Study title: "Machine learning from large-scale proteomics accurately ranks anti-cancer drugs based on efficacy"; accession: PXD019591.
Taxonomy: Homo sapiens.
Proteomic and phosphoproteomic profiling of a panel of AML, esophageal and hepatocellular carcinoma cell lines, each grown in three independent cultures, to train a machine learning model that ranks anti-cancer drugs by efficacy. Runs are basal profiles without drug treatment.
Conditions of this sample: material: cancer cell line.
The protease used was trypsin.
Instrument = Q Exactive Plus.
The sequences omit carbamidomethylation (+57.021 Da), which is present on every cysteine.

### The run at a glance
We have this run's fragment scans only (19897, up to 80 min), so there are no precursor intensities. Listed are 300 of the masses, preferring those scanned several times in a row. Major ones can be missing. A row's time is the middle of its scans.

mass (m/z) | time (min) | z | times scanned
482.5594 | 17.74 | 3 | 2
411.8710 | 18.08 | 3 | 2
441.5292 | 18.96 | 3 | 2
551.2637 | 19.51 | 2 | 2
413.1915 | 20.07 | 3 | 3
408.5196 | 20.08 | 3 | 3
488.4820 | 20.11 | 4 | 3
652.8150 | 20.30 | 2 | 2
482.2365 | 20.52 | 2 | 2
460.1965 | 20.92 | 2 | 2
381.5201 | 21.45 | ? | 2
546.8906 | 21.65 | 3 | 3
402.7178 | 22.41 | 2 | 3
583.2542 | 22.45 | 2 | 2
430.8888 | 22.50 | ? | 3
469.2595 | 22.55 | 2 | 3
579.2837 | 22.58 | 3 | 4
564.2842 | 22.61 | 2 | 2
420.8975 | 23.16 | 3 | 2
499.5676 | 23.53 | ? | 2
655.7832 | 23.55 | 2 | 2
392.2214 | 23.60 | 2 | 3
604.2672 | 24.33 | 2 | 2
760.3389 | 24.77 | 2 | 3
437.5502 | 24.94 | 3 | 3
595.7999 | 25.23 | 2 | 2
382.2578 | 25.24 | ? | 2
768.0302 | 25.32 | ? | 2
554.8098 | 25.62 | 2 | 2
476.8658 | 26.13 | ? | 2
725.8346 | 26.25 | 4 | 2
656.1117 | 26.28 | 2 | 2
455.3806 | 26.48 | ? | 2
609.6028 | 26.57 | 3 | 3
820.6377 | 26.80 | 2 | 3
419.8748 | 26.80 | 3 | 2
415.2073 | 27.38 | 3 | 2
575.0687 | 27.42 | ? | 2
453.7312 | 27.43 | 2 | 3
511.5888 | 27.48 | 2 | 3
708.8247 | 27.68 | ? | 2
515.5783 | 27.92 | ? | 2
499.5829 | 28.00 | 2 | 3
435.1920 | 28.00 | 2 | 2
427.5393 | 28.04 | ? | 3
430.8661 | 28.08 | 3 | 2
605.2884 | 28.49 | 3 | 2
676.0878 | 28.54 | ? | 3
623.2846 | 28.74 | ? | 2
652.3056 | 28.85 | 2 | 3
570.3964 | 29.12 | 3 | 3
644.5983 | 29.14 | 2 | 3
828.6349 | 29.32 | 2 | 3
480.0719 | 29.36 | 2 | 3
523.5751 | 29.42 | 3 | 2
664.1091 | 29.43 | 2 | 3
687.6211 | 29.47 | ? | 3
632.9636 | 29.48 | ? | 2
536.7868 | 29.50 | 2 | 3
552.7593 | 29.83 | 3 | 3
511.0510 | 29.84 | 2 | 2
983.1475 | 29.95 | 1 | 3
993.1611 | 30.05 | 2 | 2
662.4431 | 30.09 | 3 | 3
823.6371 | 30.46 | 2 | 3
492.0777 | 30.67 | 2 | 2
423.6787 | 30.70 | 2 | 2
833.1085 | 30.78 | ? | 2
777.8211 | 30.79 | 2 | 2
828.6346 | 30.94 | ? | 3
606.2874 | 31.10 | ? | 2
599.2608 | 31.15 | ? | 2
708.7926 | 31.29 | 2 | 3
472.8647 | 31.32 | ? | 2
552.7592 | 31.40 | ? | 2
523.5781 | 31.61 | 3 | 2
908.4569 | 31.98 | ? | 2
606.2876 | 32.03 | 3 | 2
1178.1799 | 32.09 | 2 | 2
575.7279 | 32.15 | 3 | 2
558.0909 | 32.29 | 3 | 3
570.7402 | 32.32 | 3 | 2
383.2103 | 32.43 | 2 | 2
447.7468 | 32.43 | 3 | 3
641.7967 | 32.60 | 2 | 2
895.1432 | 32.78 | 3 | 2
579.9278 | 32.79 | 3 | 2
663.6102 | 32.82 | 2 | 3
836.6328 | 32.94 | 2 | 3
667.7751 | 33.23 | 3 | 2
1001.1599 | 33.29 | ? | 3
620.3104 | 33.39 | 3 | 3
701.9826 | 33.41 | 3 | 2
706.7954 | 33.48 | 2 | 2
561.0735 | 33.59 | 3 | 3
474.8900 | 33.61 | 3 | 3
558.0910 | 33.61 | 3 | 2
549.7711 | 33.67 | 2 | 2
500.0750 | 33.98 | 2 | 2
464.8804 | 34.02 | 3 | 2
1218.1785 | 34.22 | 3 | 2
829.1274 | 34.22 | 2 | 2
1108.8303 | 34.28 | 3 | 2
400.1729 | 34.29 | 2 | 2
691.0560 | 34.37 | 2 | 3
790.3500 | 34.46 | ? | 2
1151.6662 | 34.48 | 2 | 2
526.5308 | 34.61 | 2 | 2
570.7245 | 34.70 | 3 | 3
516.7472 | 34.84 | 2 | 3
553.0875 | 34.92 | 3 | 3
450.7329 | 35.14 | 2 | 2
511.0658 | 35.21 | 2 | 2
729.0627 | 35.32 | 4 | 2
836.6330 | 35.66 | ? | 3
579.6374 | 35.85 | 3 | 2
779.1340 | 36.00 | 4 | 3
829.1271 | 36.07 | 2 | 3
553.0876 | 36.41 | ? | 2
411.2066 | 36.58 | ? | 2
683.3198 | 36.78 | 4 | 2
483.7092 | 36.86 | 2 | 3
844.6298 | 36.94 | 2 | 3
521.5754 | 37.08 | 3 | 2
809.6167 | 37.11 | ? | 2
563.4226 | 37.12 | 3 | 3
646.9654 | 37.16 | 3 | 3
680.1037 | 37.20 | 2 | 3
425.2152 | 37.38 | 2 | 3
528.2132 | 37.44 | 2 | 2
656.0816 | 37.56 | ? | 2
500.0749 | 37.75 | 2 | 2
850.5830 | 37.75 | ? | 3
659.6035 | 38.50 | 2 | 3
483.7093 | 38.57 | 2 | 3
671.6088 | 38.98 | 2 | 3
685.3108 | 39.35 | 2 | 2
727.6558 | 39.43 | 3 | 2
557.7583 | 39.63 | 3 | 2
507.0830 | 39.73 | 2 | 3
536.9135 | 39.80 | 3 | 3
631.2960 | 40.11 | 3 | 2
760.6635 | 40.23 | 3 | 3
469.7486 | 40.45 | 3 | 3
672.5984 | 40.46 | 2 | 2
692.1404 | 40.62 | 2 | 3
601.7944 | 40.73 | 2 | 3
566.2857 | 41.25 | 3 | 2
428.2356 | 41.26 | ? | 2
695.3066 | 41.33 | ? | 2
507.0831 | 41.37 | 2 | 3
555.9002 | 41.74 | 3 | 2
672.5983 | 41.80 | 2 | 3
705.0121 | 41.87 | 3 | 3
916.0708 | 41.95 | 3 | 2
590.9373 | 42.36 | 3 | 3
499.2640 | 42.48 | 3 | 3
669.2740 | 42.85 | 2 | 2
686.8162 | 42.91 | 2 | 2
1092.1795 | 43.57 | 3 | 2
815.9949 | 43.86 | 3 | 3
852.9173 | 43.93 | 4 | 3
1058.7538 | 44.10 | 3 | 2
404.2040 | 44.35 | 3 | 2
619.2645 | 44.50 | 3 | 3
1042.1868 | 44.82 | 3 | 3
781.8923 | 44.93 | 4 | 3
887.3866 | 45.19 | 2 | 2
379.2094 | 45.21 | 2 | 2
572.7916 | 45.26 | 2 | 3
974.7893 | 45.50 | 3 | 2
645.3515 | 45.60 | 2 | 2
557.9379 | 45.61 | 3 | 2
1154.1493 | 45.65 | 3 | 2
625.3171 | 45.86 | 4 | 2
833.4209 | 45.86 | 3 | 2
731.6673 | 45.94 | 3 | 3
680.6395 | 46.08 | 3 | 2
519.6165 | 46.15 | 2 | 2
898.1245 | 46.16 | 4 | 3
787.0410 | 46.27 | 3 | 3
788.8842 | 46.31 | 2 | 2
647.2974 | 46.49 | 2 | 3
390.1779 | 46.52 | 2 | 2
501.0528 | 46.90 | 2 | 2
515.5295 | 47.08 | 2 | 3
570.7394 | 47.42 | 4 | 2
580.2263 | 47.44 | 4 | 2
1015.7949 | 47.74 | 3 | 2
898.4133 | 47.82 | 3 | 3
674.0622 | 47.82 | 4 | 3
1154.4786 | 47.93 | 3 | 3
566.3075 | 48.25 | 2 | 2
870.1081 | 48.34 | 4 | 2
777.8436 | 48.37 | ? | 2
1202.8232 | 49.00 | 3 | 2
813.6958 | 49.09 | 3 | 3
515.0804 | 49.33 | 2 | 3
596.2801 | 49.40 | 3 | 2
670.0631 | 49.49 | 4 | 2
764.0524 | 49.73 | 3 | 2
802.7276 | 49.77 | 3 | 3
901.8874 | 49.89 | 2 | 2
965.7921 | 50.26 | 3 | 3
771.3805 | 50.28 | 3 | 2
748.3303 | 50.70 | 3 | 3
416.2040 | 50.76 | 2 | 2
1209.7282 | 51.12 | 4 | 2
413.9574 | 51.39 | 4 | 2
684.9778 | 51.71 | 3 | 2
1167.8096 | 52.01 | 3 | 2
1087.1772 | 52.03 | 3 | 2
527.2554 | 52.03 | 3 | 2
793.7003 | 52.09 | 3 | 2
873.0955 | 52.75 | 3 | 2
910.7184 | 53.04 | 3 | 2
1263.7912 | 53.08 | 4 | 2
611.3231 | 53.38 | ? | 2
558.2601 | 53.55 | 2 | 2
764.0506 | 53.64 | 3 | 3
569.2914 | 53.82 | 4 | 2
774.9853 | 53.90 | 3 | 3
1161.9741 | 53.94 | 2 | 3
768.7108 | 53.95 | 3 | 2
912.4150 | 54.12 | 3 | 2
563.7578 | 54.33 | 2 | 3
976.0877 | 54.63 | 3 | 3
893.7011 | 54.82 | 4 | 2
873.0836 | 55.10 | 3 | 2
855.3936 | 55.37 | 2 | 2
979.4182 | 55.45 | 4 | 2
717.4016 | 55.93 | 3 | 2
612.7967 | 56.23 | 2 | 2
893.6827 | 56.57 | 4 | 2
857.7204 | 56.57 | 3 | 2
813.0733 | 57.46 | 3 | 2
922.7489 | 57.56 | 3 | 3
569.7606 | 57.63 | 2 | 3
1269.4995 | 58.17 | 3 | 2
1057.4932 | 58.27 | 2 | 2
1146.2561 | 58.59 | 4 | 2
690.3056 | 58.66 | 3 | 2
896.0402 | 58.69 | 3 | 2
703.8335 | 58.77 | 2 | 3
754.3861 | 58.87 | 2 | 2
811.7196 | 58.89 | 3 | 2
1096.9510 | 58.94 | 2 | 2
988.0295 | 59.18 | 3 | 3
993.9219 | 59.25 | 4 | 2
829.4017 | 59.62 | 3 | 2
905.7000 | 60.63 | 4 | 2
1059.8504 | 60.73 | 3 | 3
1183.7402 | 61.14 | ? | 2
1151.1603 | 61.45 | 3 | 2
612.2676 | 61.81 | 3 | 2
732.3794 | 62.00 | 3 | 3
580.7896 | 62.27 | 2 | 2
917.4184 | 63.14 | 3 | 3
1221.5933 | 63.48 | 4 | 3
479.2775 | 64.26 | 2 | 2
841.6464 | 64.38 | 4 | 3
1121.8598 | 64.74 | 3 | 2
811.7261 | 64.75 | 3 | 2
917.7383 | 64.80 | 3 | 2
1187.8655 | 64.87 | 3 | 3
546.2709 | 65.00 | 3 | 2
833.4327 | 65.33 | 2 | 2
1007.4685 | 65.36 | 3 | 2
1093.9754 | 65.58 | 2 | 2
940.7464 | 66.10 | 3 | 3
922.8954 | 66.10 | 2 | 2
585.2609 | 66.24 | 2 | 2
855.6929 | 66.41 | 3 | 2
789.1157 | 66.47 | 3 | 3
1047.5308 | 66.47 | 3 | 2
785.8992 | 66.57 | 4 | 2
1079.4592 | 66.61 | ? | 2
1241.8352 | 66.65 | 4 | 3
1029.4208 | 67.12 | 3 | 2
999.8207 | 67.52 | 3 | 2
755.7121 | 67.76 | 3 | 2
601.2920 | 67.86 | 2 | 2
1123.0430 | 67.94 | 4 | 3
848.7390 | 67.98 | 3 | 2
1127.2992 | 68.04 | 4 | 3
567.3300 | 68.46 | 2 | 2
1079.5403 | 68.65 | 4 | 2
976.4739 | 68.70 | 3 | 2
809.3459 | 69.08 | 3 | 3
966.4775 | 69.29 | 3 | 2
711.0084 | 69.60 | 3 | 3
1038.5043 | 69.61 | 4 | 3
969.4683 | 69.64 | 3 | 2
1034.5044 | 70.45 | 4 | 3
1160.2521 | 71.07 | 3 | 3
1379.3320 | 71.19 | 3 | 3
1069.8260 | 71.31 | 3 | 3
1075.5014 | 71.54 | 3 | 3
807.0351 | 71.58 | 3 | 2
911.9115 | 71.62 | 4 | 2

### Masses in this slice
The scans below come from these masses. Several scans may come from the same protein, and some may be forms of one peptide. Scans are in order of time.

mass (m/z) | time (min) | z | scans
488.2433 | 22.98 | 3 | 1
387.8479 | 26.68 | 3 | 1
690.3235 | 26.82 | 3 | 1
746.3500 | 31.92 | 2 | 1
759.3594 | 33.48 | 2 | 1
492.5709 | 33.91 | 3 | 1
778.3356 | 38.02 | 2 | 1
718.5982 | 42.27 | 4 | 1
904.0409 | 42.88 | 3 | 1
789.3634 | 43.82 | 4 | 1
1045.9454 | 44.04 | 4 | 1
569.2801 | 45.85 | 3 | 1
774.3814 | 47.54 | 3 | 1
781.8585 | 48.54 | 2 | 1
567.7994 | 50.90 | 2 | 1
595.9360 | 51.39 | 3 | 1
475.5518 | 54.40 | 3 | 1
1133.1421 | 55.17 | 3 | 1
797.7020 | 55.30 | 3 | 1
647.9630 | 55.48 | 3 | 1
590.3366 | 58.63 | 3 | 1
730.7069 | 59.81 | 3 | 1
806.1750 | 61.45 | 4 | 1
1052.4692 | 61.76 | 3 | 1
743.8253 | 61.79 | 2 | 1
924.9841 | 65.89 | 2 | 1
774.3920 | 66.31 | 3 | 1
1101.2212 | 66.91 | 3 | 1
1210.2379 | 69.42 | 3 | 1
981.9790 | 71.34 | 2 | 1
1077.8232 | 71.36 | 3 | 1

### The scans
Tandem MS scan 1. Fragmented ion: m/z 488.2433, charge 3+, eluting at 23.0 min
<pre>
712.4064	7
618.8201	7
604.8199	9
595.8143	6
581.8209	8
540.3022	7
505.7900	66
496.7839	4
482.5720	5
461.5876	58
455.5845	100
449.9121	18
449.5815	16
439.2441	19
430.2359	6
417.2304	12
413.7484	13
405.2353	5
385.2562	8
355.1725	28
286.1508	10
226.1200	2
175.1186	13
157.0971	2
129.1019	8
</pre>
Interpreted peaks: nothing assigned
Proposed peptides: unknown

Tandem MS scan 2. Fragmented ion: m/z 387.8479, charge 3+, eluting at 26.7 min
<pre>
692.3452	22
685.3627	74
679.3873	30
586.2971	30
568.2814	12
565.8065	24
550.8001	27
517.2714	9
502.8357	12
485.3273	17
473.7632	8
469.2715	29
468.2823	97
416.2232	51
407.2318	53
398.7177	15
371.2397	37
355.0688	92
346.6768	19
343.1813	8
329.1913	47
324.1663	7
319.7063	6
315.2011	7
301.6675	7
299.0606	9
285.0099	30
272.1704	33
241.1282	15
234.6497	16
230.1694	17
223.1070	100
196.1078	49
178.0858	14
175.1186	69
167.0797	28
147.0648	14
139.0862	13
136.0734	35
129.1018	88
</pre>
Interpreted peaks: 175.1186 = y1, 272.1704 = y2, 329.1913 = y3, 416.2232 = y4, 517.2714 = y5, 586.2971 = y6-H3PO4, 685.3627 = y7-H3PO4, 343.1813 = y7-H3PO4 2+, 407.2318 = y8-H3PO4 2+, 223.1070 = a2, 136.0734 = imm Y
Proposed peptides:
- SYKVS[+79.9663]TSGPR: 98%

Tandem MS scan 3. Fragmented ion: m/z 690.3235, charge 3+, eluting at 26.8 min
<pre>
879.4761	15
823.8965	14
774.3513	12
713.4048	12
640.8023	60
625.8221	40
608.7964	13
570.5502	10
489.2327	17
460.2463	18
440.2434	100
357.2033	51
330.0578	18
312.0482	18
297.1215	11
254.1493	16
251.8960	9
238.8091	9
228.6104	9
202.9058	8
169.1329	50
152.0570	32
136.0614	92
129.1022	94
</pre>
Interpreted peaks: 460.2463 = y4, 713.4048 = y6, 357.2033 = y6 2+, 489.2327 = y8 2+, 879.4761 = y8-H3PO4, 440.2434 = y8-H3PO4 2+, 774.3513 = y16-H3PO4 2+, 823.8965 = y17-H3PO4 2+, 254.1493 = int PVG
Proposed peptides:
- VKPVGAAGGSST[+79.9663]PS[+79.9663]PRPSTR: 70%
- VKPVGAAGGS[+79.9663]STPS[+79.9663]PRPSTR: 10%
- VKPVGAAGGSS[+79.9663]TPS[+79.9663]PRPSTR: 10%
These differ only in where the modification sits.

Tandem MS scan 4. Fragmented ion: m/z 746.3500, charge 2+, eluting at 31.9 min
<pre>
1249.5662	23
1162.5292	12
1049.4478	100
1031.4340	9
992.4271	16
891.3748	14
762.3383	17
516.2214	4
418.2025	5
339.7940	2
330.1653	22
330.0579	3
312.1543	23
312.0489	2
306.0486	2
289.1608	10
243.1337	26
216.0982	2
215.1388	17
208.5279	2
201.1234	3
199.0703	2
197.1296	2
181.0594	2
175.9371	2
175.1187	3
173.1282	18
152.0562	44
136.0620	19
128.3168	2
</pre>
Interpreted peaks: 175.1187 = y1, 1049.4478 = y8, 1162.5292 = y9, 1249.5662 = y10, 243.1337 = b2, 330.1653 = b3, 1031.4340 = y8-H2O, 516.2214 = y8-H2O 2+, 312.1543 = b3-H2O, 215.1388 = a2, 173.1282 = int IS-CO, 201.1234 = int IS
Proposed peptides:
- EISIDGDRHT[+79.9663]LR: 20%
- LESGM[+15.9949]QNMSIHTK: 5%
The evidence is split between these peptides.

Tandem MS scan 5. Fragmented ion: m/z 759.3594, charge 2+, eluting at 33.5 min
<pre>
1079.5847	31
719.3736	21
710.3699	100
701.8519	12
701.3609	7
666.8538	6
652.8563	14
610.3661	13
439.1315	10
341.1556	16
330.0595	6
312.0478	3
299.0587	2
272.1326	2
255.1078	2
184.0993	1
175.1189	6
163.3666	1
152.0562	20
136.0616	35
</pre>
Interpreted peaks: 175.1189 = y1, 610.3661 = y5, 1079.5847 = y10, 701.8519 = y12 2+, 272.1326 = b2, 439.1315 = b3, 652.8563 = y12-H3PO4 2+, 255.1078 = b2-NH3, 341.1556 = b3-H3PO4, 710.3699 = p-H3PO4 2+
Proposed peptides:
- DRS[+79.9663]PAAETPPLQR: 90%

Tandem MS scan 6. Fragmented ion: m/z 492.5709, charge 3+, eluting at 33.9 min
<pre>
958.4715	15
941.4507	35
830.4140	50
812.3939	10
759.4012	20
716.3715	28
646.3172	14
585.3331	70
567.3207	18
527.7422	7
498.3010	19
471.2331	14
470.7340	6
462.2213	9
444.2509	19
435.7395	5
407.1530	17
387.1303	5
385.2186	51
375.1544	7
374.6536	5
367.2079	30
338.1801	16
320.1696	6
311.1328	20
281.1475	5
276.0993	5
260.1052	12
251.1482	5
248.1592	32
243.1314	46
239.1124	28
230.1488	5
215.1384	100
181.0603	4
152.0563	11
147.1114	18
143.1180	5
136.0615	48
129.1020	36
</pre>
Interpreted peaks: 147.1114 = y1, 248.1592 = y2, 385.2186 = y3, 498.3010 = y4, 585.3331 = y5, 716.3715 = y6, 830.4140 = y7, 958.4715 = y8, 243.1314 = b2, 129.1020 = y1-H2O, 230.1488 = y2-H2O, 367.2079 = y3-H2O, 567.3207 = y5-H2O, 941.4507 = y8-NH3, 470.7340 = y8-H2O 2+, 215.1384 = a2, 239.1124 = int HT, 251.1482 = int IH, 260.1052 = int MQ, 276.0993 = int SGM, 320.1696 = int SIH-H2O, 338.1801 = int SIH
Proposed peptides:
- LESGMQNMSIHTK: 99%

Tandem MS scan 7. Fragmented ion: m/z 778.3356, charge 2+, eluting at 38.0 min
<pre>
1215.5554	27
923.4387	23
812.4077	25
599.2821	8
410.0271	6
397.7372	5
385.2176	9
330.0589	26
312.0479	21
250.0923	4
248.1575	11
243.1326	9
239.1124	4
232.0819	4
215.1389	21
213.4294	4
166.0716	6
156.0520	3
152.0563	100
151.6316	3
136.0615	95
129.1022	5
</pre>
Against scan 6, the neutral mass is about 79.97 Da heavier. The peaks in common include scan 6's b2, y2 and y3.
Interpreted peaks: 248.1575 = y2, 385.2176 = y3, 243.1326 = b2, 129.1022 = y1-H2O, 812.4077 = y7-H3PO4, 1215.5554 = y11-H3PO4, 215.1389 = a2
Proposed peptides:
- LESGMQNMS[+79.9663]IHTK: 85%

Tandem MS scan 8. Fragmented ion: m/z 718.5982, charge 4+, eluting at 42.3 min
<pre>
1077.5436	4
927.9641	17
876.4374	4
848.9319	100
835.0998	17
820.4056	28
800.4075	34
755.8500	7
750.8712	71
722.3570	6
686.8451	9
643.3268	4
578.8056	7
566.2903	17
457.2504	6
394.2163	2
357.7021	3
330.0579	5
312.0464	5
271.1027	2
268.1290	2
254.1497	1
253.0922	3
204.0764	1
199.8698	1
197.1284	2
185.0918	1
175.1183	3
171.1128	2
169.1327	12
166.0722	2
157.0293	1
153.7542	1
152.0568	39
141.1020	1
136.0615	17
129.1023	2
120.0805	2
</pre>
Interpreted peaks: 175.1183 = y1, 457.2504 = y4, 357.7021 = y6 2+, 578.8056 = y10 2+, 643.3268 = y11 2+, 686.8451 = y12 2+, 722.3570 = y13 2+, 750.8712 = y14 2+, 800.4075 = y15 2+, 848.9319 = y16 2+, 566.2903 = y16 3+, 927.9641 = y18 2+, 835.0998 = y24 3+, 271.1027 = b3-H3PO4, 820.4056 = b8-H3PO4, 1077.5436 = b11-H3PO4, 169.1327 = int PV-CO, 171.1128 = int AV, 197.1284 = int PV, 254.1497 = int PVG
Proposed peptides:
- NSS[+79.9663]PQRPAVSAPVGASEIAEETRPGQR: 70%
- NS[+79.9663]SPQRPAVSAPVGASEIAEETRPGQR: 30%
These differ only in where the modification sits.

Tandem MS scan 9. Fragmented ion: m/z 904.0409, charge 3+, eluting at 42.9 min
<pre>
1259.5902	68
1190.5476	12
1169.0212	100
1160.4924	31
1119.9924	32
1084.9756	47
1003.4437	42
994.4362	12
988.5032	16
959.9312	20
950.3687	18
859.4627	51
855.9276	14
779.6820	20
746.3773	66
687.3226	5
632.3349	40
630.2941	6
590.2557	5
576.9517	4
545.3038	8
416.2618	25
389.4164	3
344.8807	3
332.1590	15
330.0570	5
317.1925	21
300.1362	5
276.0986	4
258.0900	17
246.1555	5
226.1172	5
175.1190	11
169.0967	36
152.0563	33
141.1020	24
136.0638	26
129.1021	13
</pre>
Interpreted peaks: 175.1190 = y1, 246.1555 = y2, 317.1925 = y3, 416.2618 = y4, 545.3038 = y5, 632.3349 = y6, 746.3773 = y7, 859.4627 = y8, 988.5032 = y9, 276.0986 = b3, 1259.5902 = y12-H3PO4, 630.2941 = y12-H3PO4 2+, 959.9312 = y18-H3PO4 2+, 1003.4437 = y19-H3PO4 2+, 1084.9756 = y20-H3PO4 2+, 1169.0212 = y22-H3PO4 2+, 258.0900 = b3-H2O, 141.1020 = int PA-CO, 169.0967 = int PA, 300.1362 = int MPA, 332.1590 = int PAY, 590.2557 = int PAYSGN
Proposed peptides:
- GSMPAYSGNNMDKS[+79.9663]DSELNSEVAAR: 50%
- GSMPAYSGNNMDKSDS[+79.9663]ELNSEVAAR: 45%
These differ only in where the modification sits.

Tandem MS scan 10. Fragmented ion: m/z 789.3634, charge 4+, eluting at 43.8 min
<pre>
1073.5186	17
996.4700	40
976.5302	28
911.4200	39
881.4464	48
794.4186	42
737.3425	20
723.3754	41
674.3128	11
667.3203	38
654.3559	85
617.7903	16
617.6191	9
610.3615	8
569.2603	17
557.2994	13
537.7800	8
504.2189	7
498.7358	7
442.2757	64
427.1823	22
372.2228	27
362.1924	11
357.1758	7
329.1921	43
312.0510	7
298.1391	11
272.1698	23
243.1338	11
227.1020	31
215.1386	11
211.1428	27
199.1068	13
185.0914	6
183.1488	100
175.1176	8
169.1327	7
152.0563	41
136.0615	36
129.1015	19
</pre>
Interpreted peaks: 175.1176 = y1, 272.1698 = y2, 329.1921 = y3, 442.2757 = y4, 557.2994 = y5, 654.3559 = y6, 211.1428 = b2, 723.3754 = y7-H3PO4, 362.1924 = y7-H3PO4 2+, 794.4186 = y8-H3PO4, 881.4464 = y9-H3PO4, 996.4700 = y10-H3PO4, 498.7358 = y10-H3PO4 2+, 183.1488 = a2, 199.1068 = int PE-CO, 227.1020 = int PE, 298.1391 = int PEA, 427.1823 = int PEAE
Proposed peptides:
- PIPEAEEAQRPEPVGTSSNADSAS[+79.9663]PDLGPR: 90%

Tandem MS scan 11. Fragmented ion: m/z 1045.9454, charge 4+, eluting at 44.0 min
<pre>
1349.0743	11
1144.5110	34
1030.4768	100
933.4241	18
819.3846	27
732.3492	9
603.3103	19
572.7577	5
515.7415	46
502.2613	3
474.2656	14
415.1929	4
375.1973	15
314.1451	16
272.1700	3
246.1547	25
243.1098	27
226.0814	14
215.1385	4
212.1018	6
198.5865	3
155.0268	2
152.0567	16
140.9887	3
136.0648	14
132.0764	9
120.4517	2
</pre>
Interpreted peaks: 246.1547 = y2, 375.1973 = y3, 474.2656 = y4, 603.3103 = y5, 732.3492 = y6, 819.3846 = y7, 933.4241 = y8, 1030.4768 = y9, 515.7415 = y9 2+, 1144.5110 = y10, 572.7577 = y10 2+, 243.1098 = b2, 314.1451 = b3, 415.1929 = b4, 226.0814 = b2-NH3, 1349.0743 = b25-H3PO4 2+, 212.1018 = int NP, 215.1385 = int TI
Proposed peptides:
- NQATSATSEKDNDDDQS[+79.9663]DKGTYTIELENPNSEEVEAR: 20%
- NQATSATS[+79.9663]EKDNDDDQSDKGTYTIELENPNSEEVEAR: 20%
- NQATS[+79.9663]ATSEKDNDDDQSDKGTYTIELENPNSEEVEAR: 15%
- NQATSATSEKDNDDDQSDKGTYT[+79.9663]IELENPNSEEVEAR: 10%
These differ only in where the modification sits.

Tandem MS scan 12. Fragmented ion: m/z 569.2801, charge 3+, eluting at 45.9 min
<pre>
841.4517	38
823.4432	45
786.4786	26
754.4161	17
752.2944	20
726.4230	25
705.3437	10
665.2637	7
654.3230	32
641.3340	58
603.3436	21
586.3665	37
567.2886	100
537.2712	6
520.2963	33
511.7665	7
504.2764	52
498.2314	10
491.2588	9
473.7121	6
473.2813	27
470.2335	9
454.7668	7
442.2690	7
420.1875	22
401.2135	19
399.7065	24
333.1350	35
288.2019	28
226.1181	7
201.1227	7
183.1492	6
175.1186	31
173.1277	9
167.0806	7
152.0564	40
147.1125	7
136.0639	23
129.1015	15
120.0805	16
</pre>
Interpreted peaks: 175.1186 = y1, 401.2135 = y3, 665.2637 = y5, 333.1350 = y5 2+, 752.2944 = y6, 641.3340 = b7, 754.4161 = b8, 841.4517 = b9, 470.2335 = y4-H3PO4, 654.3230 = y6-H3PO4, 567.2886 = b6-NH3, 823.4432 = b9-H2O, 726.4230 = a8, 173.1277 = int LS-CO, 201.1227 = int LS
Proposed peptides:
- ARGEIGGLSLSPS[+79.9663]PER: 99%

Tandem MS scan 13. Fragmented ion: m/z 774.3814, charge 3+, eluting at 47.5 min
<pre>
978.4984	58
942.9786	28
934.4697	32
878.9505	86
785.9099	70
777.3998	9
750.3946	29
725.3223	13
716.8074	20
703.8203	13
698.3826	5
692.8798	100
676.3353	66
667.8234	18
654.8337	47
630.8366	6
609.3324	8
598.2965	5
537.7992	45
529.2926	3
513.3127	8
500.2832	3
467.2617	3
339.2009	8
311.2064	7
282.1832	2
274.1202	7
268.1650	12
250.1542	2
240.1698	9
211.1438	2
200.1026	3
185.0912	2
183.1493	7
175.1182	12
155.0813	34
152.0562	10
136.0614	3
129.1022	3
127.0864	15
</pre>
Interpreted peaks: 175.1182 = y1, 513.3127 = y4, 537.7992 = y9 2+, 155.0813 = b2, 268.1650 = b3, 339.2009 = b4, 467.2617 = b5, 692.8798 = y13-H3PO4 2+, 750.3946 = y14-H3PO4 2+, 785.9099 = y15-H3PO4 2+, 878.9505 = y16-H3PO4 2+, 942.9786 = y17-H3PO4 2+, 978.4984 = y18-H3PO4 2+, 250.1542 = b3-H2O, 127.0864 = a2, 240.1698 = a3, 311.2064 = a4, 183.1493 = int PI-CO, 200.1026 = int AQ, 211.1438 = int PI, 282.1832 = int PIA
Proposed peptides:
- GPIAQWADGAIS[+79.9663]PNGHRPQLR: 99%

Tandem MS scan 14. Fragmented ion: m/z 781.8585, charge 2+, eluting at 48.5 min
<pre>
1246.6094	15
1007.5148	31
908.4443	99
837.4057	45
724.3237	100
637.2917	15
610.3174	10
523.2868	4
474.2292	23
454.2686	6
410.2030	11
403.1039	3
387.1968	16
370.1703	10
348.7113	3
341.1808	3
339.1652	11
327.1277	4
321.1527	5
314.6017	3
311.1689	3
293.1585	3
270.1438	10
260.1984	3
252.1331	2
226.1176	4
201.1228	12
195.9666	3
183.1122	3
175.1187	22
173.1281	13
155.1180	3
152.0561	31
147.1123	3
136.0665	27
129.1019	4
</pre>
Interpreted peaks: 175.1187 = y1, 387.1968 = y3, 474.2292 = y4, 637.2917 = y5, 724.3237 = y6, 837.4057 = y7, 908.4443 = y8, 1007.5148 = y9, 201.1228 = b2, 370.1703 = y3-NH3, 410.2030 = y7-H2O 2+, 183.1122 = b2-H2O, 270.1438 = b3-H3PO4, 173.1281 = a2
Proposed peptides:
- LSS[+79.9663]STVAISYSPDR: 65%
- LSSS[+79.9663]TVAISYSPDR: 20%
- LSSST[+79.9663]VAISYSPDR: 5%
- LS[+79.9663]SSTVAISYSPDR: 5%
These differ only in where the modification sits.

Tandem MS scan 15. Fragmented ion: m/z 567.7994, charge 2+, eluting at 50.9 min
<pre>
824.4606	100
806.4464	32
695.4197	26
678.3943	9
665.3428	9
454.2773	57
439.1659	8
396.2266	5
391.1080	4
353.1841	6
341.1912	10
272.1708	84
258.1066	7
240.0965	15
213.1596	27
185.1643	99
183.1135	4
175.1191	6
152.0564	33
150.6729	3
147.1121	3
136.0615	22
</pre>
Interpreted peaks: 175.1191 = y1, 272.1708 = y2, 439.1659 = y3, 665.3428 = y5, 213.1596 = b2, 341.1912 = y3-H3PO4, 454.2773 = y4-H3PO4, 695.4197 = y6-H3PO4, 824.4606 = y7-H3PO4, 185.1643 = a2, 240.0965 = int EQ-H2O, 258.1066 = int EQ
Proposed peptides:
- LVEQLLS[+79.9663]PR: 99%

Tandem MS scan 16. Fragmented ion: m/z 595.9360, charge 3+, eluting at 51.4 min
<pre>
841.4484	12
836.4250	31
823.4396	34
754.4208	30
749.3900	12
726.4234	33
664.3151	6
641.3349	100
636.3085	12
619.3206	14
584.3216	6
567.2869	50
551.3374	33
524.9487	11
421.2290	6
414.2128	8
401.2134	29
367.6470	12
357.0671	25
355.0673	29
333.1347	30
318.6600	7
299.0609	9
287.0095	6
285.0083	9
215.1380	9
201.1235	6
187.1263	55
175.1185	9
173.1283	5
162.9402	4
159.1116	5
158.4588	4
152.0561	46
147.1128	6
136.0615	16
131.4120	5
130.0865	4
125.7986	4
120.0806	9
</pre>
Relative to scan 12, this peptide measures about 79.97 Da heavier. Recurring here: that scan's b7, b8, b9, y1, y3 and y5 2+.
Interpreted peaks: 175.1185 = y1, 401.2134 = y3, 333.1347 = y5 2+, 414.2128 = b4, 584.3216 = b6, 641.3349 = b7, 754.4208 = b8, 841.4484 = b9, 421.2290 = b9 2+, 367.6470 = y6-H3PO4 2+, 567.2869 = b6-NH3, 823.4396 = b9-H2O, 726.4234 = a8, 173.1283 = int LS-CO, 201.1235 = int LS
Proposed peptides:
- ARGEIGGLSLS[+79.9663]PS[+79.9663]PER: 99%

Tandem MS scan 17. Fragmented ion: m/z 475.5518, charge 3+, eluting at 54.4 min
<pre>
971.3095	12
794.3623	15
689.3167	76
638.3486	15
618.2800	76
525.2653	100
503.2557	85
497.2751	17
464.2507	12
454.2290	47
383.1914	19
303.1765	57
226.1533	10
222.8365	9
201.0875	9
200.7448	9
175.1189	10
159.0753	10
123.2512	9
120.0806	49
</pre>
Interpreted peaks: 175.1189 = y1, 303.1765 = y2, 503.2557 = y4, 618.2800 = y5, 689.3167 = y6, 383.1914 = b4-H3PO4, 454.2290 = b5-H3PO4, 525.2653 = b6-H3PO4, 638.3486 = b7-H3PO4, 201.0875 = int EA
Proposed peptides:
- AS[+79.9663]LEAAIADAEQR: 99%

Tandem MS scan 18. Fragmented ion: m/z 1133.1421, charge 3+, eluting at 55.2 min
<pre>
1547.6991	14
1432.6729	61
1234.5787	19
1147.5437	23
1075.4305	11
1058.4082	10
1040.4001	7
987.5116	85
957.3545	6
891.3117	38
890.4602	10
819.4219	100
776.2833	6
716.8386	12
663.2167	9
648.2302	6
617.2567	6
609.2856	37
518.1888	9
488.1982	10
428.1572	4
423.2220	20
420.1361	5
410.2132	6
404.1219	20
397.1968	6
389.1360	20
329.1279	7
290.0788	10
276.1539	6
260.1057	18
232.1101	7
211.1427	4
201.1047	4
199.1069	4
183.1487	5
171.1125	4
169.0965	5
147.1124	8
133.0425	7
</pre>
Interpreted peaks: 147.1124 = y1, 276.1539 = y2, 423.2220 = y3, 609.2856 = y5, 819.4219 = y7, 410.2132 = y7 2+, 890.4602 = y8, 987.5116 = y9, 1147.5437 = y10, 1234.5787 = y11, 1432.6729 = y13, 716.8386 = y13 2+, 1547.6991 = y14, 260.1057 = b2, 617.2567 = b5, 1075.4305 = b9, 957.3545 = b8-NH3, 1058.4082 = b9-NH3, 232.1101 = a2, 169.0965 = int PA, 171.1125 = int IG, 183.1487 = int PI-CO, 199.1069 = int TP, 211.1427 = int PI, 290.0788 = int CE, 329.1279 = int CPA, 404.1219 = int CQD, 420.1361 = int CVC, 488.1982 = int PMCV, 518.1888 = int CELD, 648.2302 = int PMCVC, 776.2833 = int PMCVCQ, 133.0425 = imm C(cam)
Proposed peptides:
- VCELDENNTPMCVCQDPTSCPAPIGEFEK: 99%

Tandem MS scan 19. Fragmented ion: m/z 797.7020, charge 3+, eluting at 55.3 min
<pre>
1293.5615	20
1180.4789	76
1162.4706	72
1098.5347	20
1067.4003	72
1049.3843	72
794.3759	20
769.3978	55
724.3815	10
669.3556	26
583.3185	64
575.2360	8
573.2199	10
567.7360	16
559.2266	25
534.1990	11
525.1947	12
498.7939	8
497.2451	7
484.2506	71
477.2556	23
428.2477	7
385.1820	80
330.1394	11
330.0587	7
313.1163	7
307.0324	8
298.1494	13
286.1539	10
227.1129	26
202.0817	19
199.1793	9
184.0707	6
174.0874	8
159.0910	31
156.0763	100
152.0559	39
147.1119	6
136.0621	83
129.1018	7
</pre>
Interpreted peaks: nothing assigned
Proposed peptides: unknown

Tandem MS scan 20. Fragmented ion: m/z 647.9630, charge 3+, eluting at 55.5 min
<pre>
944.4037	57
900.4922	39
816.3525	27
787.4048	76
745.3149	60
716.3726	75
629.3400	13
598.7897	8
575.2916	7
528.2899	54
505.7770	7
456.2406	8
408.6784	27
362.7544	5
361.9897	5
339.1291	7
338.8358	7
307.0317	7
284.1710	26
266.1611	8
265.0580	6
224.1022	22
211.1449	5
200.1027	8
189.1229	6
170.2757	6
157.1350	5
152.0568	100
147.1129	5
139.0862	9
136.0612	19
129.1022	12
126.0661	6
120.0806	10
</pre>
Interpreted peaks: 147.1129 = y1, 284.1710 = y2, 528.2899 = y4, 629.3400 = y5, 716.3726 = y6, 787.4048 = y7, 900.4922 = y8, 265.0580 = b2, 129.1022 = y1-H2O, 266.1611 = y2-H2O, 505.7770 = y9-H2O 2+, 224.1022 = b3-H3PO4, 339.1291 = b4-H3PO4, 745.3149 = b8-H3PO4, 816.3525 = b9-H3PO4, 944.4037 = b10-H3PO4, 200.1027 = int AQ, 120.0806 = imm F
Proposed peptides:
- S[+79.9663]PGDFTSAAQLASTPFHK: 95%

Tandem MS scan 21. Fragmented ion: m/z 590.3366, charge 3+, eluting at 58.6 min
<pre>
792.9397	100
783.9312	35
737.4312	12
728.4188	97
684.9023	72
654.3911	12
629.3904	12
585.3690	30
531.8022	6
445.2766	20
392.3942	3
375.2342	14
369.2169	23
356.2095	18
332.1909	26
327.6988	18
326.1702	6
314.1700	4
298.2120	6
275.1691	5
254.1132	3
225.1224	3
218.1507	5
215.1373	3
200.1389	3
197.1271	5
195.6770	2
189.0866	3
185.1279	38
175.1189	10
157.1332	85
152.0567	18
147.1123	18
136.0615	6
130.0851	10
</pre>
Interpreted peaks: 147.1123 = y1, 218.1507 = y2, 275.1691 = y3, 332.1909 = y4, 445.2766 = y5, 629.3904 = y7, 684.9023 = y13 2+, 728.4188 = y14 2+, 792.9397 = y15 2+, 185.1279 = b2, 314.1700 = b3, 130.0851 = y1-NH3, 200.1389 = y2-H2O, 783.9312 = y15-H2O 2+, 157.1332 = a2, 298.2120 = int LAI
Proposed peptides:
- ALESPERPFLAILGGAK: 99%

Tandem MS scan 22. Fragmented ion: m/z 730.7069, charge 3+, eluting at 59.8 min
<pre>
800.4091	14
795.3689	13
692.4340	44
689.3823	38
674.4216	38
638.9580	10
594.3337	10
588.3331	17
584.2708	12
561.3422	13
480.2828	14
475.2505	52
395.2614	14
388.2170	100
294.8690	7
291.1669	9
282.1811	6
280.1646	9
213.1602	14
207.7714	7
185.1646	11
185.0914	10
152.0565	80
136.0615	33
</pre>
Interpreted peaks: 291.1669 = y3, 388.2170 = y4, 475.2505 = y5, 588.3331 = y6, 689.3823 = y7, 213.1602 = b2, 800.4091 = y8-NH3, 395.2614 = b4-H3PO4, 692.4340 = b7-H3PO4, 185.1646 = a2, 185.0914 = int PS, 584.2708 = int PSVGQD
Proposed peptides:
- VLLS[+79.9663]PSIPSVGQDQTLSPGSK: 70%
- VLLSPSIPS[+79.9663]VGQDQTLSPGSK: 10%
- VLLSPS[+79.9663]IPSVGQDQTLSPGSK: 10%
These differ only in where the modification sits.

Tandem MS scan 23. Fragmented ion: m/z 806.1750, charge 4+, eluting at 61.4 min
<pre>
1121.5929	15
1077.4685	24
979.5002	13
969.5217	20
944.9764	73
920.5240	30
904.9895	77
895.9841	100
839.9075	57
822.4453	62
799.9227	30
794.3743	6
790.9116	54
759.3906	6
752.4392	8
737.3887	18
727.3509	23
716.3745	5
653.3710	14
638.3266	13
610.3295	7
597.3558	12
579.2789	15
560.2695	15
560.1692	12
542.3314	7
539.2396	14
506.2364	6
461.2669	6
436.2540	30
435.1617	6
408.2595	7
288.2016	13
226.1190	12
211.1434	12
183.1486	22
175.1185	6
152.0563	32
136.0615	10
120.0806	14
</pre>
Interpreted peaks: 175.1185 = y1, 288.2016 = y2, 822.4453 = y7, 727.3509 = y13 2+, 839.9075 = y16 2+, 560.2695 = y16 3+, 944.9764 = y18 2+, 597.3558 = b6, 1121.5929 = b14, 610.3295 = y5-H2O, 790.9116 = y16-H3PO4 2+, 895.9841 = y18-H3PO4 2+, 183.1486 = int LP-CO, 211.1434 = int LP, 226.1190 = int PGA, 436.2540 = int PLPGA
Proposed peptides:
- VLSPSLPGAGGAGGLVPLPGAPGGRPS[+79.9663]PPNPELR: 60%

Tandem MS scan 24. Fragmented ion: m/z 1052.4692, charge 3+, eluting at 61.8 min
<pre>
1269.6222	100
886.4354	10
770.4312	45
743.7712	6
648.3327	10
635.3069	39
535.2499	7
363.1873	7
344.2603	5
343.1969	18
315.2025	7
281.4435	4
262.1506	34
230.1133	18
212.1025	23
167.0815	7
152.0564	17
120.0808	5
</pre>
Interpreted peaks: 262.1506 = y2, 535.2499 = y5, 648.3327 = y6, 886.4354 = y8, 1269.6222 = y12, 635.3069 = y12 2+, 230.1133 = b3, 343.1969 = b4, 212.1025 = b3-H2O, 315.2025 = a4, 120.0808 = imm F
Proposed peptides:
- ASALLFS[+79.9663]SDEEDQWNIPASQTHLASDSR: 50%
- ASALLFSS[+79.9663]DEEDQWNIPASQTHLASDSR: 40%
These differ only in where the modification sits.

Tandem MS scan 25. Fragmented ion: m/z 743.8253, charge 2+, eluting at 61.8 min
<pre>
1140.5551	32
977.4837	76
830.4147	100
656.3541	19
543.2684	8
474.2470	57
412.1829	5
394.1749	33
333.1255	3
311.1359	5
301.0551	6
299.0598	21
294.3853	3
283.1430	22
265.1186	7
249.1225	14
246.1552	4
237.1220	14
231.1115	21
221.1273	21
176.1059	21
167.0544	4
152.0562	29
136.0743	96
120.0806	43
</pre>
Interpreted peaks: 246.1552 = y2, 474.2470 = y4, 249.1225 = b2, 412.1829 = b3, 543.2684 = y5-H3PO4, 656.3541 = y6-H3PO4, 830.4147 = y8-H3PO4, 977.4837 = y9-H3PO4, 1140.5551 = y10-H3PO4, 231.1115 = b2-H2O, 394.1749 = b3-H2O, 221.1273 = a2, 237.1220 = int TY-CO, 265.1186 = int TY, 120.0806 = imm F, 136.0743 = imm Y
Proposed peptides:
- FTYFSSLS[+79.9663]PMAR: 98%

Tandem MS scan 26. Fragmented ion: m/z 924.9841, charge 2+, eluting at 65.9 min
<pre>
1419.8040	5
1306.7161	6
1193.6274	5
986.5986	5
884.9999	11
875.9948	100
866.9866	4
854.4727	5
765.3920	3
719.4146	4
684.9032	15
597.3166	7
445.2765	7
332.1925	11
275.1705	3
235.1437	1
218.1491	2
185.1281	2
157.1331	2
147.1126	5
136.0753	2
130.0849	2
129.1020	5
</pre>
Against scan 21, this peptide measures about 79.97 Da heavier. Shared peaks include scan 21's b2, y1, y2, y3, y4, y5 and y13 2+.
Interpreted peaks: 147.1126 = y1, 218.1491 = y2, 275.1705 = y3, 332.1925 = y4, 445.2765 = y5, 986.5986 = y10, 684.9032 = y13 2+, 185.1281 = b2, 129.1020 = y1-H2O, 130.0849 = y1-NH3, 719.4146 = y14-H3PO4 2+, 765.3920 = b7-H3PO4, 1193.6274 = b11-H3PO4, 597.3166 = b11-H3PO4 2+, 1306.7161 = b12-H3PO4, 1419.8040 = b13-H3PO4, 157.1331 = a2, 875.9948 = p-H3PO4 2+
Proposed peptides:
- ALES[+79.9663]PERPFLAILGGAK: 99%

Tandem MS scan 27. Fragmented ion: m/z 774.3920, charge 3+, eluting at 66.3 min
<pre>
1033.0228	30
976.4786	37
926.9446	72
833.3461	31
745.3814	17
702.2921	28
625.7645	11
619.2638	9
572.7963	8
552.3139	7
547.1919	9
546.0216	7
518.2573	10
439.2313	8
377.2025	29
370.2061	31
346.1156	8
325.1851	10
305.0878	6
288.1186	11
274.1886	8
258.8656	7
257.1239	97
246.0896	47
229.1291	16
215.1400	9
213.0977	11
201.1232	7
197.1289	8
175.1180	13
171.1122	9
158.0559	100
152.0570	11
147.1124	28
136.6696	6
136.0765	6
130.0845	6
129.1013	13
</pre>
Interpreted peaks: 147.1124 = y1, 377.2025 = y3, 926.9446 = y15 2+, 976.4786 = y16 2+, 1033.0228 = y17 2+, 158.0559 = b1, 257.1239 = b2, 370.2061 = b3, 129.1013 = y1-H2O, 130.0845 = y1-NH3, 552.3139 = b5-H2O, 229.1291 = a2, 197.1289 = int TL-H2O, 201.1232 = int VT, 215.1400 = int TL, 136.0765 = imm Y
Proposed peptides:
- [+43.0058]-NVLVTLYERDEDNNLLTEK: 35%

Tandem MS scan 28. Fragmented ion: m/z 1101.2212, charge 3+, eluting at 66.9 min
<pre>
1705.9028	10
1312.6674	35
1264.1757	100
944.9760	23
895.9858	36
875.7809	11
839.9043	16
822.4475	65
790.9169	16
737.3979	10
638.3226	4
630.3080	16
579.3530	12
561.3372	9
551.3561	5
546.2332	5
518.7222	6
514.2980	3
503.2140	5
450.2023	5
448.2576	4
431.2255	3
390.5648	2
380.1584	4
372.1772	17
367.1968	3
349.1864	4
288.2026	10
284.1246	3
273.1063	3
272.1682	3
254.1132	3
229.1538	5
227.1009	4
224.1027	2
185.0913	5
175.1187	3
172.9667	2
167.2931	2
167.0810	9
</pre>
Interpreted peaks: 175.1187 = y1, 288.2026 = y2, 514.2980 = y4, 822.4475 = y7, 839.9043 = y16 2+, 944.9760 = y18 2+, 380.1584 = b3, 790.9169 = y16-H3PO4 2+, 895.9858 = y18-H3PO4 2+, 1264.1757 = y28-H3PO4 2+, 546.2332 = b5-H2O, 579.3530 = b6-H3PO4, 167.0810 = int PS-H2O, 185.0913 = int PS, 227.1009 = int PE
Proposed peptides:
- VLS[+79.9663]PSLPGAGGAGGLVPLPGAPGGRPS[+79.9663]PPNPELR: 60%

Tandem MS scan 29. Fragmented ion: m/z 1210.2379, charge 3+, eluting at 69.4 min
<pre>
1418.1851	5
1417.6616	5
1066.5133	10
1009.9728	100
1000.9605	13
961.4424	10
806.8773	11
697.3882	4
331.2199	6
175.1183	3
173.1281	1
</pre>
Interpreted peaks: 175.1183 = y1, 331.2199 = y2, 806.8773 = y14 2+, 961.4424 = y17 2+, 1009.9728 = y18 2+, 1066.5133 = y19 2+, 1417.6616 = y26 2+, 1000.9605 = y18-H2O 2+, 697.3882 = b7-H3PO4
Proposed peptides:
- S[+79.9663]ISTVNLSENSSVVIPPPDYLECLSMGAAADRR: 20%
- SIS[+79.9663]TVNLSENSSVVIPPPDYLECLSMGAAADRR: 15%
- SIST[+79.9663]VNLSENSSVVIPPPDYLECLSMGAAADRR: 10%
These differ only in where the modification sits.

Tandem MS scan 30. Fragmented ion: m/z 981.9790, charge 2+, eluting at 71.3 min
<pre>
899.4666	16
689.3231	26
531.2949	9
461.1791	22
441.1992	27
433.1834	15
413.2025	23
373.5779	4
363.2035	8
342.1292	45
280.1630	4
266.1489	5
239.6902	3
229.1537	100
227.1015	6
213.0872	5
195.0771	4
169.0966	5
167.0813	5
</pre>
Interpreted peaks: 229.1537 = y2, 689.3231 = y6, 213.0872 = b2, 342.1292 = b3, 441.1992 = b4, 195.0771 = b2-H2O, 413.2025 = a4, 169.0966 = int PA, 227.1015 = int PE, 266.1489 = int PAP, 461.1791 = int PS[+79.9663]PV
Proposed peptides:
- DPEVPTVPAEAPAPS[+79.9663]PVPL: 75%

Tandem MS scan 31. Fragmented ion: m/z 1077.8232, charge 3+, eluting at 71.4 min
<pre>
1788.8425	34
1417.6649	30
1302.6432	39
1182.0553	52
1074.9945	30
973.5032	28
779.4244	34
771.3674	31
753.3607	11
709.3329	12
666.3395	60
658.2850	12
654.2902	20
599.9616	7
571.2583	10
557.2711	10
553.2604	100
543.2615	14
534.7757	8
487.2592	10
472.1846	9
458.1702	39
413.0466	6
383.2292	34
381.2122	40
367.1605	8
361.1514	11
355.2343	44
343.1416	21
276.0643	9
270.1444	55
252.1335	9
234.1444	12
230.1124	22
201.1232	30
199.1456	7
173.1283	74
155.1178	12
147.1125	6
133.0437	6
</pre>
Interpreted peaks: 147.1125 = y1, 234.1444 = y2, 381.2122 = y3, 553.2604 = y5, 666.3395 = y6, 779.4244 = y7, 973.5032 = y9, 487.2592 = y9 2+, 1302.6432 = y12, 1417.6649 = y13, 709.3329 = y13 2+, 1788.8425 = y16, 1074.9945 = y19 2+, 1182.0553 = y21 2+, 201.1232 = b2, 270.1444 = b3-H3PO4, 383.2292 = b4-H3PO4, 543.2615 = b5-H3PO4, 658.2850 = b6-H3PO4, 771.3674 = b7-H3PO4, 173.1283 = a2, 230.1124 = int TQ, 276.0643 = int CD, 343.1416 = int TQM-H2O, 361.1514 = int TQM, 133.0437 = imm C(cam)
Proposed peptides:
- TVS[+79.9663]LCDITITQMLEEDSNQGHLIGDFSK: 98%

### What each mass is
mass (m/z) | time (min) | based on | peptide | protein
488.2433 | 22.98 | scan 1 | not assigned | -
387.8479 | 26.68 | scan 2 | SYKVS[+79.9663]TSGPR | KRT8 (or a close relative)
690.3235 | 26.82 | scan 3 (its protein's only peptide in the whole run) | VKPVGAAGGSST[+79.9663]PS[+79.9663]PRPSTR (site uncertain) | KLRG2 (rests on one peptide)
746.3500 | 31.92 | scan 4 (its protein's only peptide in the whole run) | EISIDGDRHT[+79.9663]LR (only a guess) | TTN, if the peptide is right (rests on one peptide)
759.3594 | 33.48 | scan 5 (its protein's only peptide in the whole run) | DRS[+79.9663]PAAETPPLQR | EPS8L1 (rests on one peptide)
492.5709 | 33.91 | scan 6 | LESGMQNMSIHTK | KRT8 (or a close relative)
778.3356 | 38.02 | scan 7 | LESGMQNMS[+79.9663]IHTK | KRT8 (or a close relative)
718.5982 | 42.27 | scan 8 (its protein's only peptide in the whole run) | NSS[+79.9663]PQRPAVSAPVGASEIAEETRPGQR (site uncertain) | ZNF853 (rests on one peptide)
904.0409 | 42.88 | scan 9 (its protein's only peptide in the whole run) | GSMPAYSGNNMDKS[+79.9663]DSELNSEVAAR (site uncertain) | CYBRD1 (rests on one peptide)
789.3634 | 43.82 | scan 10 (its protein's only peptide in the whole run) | PIPEAEEAQRPEPVGTSSNADSAS[+79.9663]PDLGPR | EPS8L1 (rests on one peptide)
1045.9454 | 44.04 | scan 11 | NQATSATSEKDNDDDQS[+79.9663]DKGTYTIELENPNSEEVEAR (only a guess) | CEP170, if the peptide is right
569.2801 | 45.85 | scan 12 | ARGEIGGLSLSPS[+79.9663]PER | SCARF2
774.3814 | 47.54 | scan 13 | GPIAQWADGAIS[+79.9663]PNGHRPQLR | WASHC2A (or a close relative)
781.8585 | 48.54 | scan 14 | LSS[+79.9663]STVAISYSPDR (site uncertain) | MAP7D2
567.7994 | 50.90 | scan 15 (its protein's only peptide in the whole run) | LVEQLLS[+79.9663]PR | SEPTIN5 (rests on one peptide)
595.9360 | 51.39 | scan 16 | ARGEIGGLSLS[+79.9663]PS[+79.9663]PER | SCARF2
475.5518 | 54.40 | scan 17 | AS[+79.9663]LEAAIADAEQR | KRT8 (or a close relative)
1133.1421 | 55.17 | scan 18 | VCELDENNTPMCVCQDPTSCPAPIGEFEK | SPARC
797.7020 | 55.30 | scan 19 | not assigned | -
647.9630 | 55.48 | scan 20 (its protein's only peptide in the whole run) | S[+79.9663]PGDFTSAAQLASTPFHK | BUB1 (rests on one peptide)
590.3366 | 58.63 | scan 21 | ALESPERPFLAILGGAK | PGK1
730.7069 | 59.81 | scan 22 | VLLS[+79.9663]PSIPSVGQDQTLSPGSK (site uncertain) | TP53BP2
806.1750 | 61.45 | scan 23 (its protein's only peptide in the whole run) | VLSPSLPGAGGAGGLVPLPGAPGGRPS[+79.9663]PPNPELR (uncertain) | TBX1, if the peptide is right (rests on one peptide)
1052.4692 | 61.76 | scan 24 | ASALLFS[+79.9663]SDEEDQWNIPASQTHLASDSR (site uncertain) | WASHC2A (or a close relative)
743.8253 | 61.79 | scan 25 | FTYFSSLS[+79.9663]PMAR | C1orf198
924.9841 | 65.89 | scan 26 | ALES[+79.9663]PERPFLAILGGAK | PGK1
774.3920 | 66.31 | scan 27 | [+43.0058]-NVLVTLYERDEDNNLLTEK (only a guess) | SPARC, if the peptide is right
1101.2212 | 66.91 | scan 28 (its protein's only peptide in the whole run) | VLS[+79.9663]PSLPGAGGAGGLVPLPGAPGGRPS[+79.9663]PPNPELR (uncertain) | TBX1, if the peptide is right (rests on one peptide)
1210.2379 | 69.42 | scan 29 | S[+79.9663]ISTVNLSENSSVVIPPPDYLECLSMGAAADRR (only a guess) | BAIAP2L1, if the peptide is right
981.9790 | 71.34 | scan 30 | DPEVPTVPAEAPAPS[+79.9663]PVPL (uncertain) | SCARF2, if the peptide is right
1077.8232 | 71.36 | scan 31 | TVS[+79.9663]LCDITITQMLEEDSNQGHLIGDFSK | CDC25C

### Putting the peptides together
- Scans 2, 6, 7 and 17: 3 peptides of Keratin, type II cytoskeletal 8 (KRT8, P05787). These scans cover residues 9-18, 329-341 and 402-414 of its 483 residues.
- Scans 5 and 10: 2 peptides of Epidermal growth factor receptor kinase substrate 8-like protein 1 (EPS8L1, Q8TE68). These scans cover residues 180-192 and 216-245 of its 723 residues.
- Scans 13 and 24: 2 peptides of WASH complex subunit 2A (WASHC2A, Q641Q2). These scans cover residues 613-640 and 1064-1084 of its 1341 residues. Each could also come from a close relative.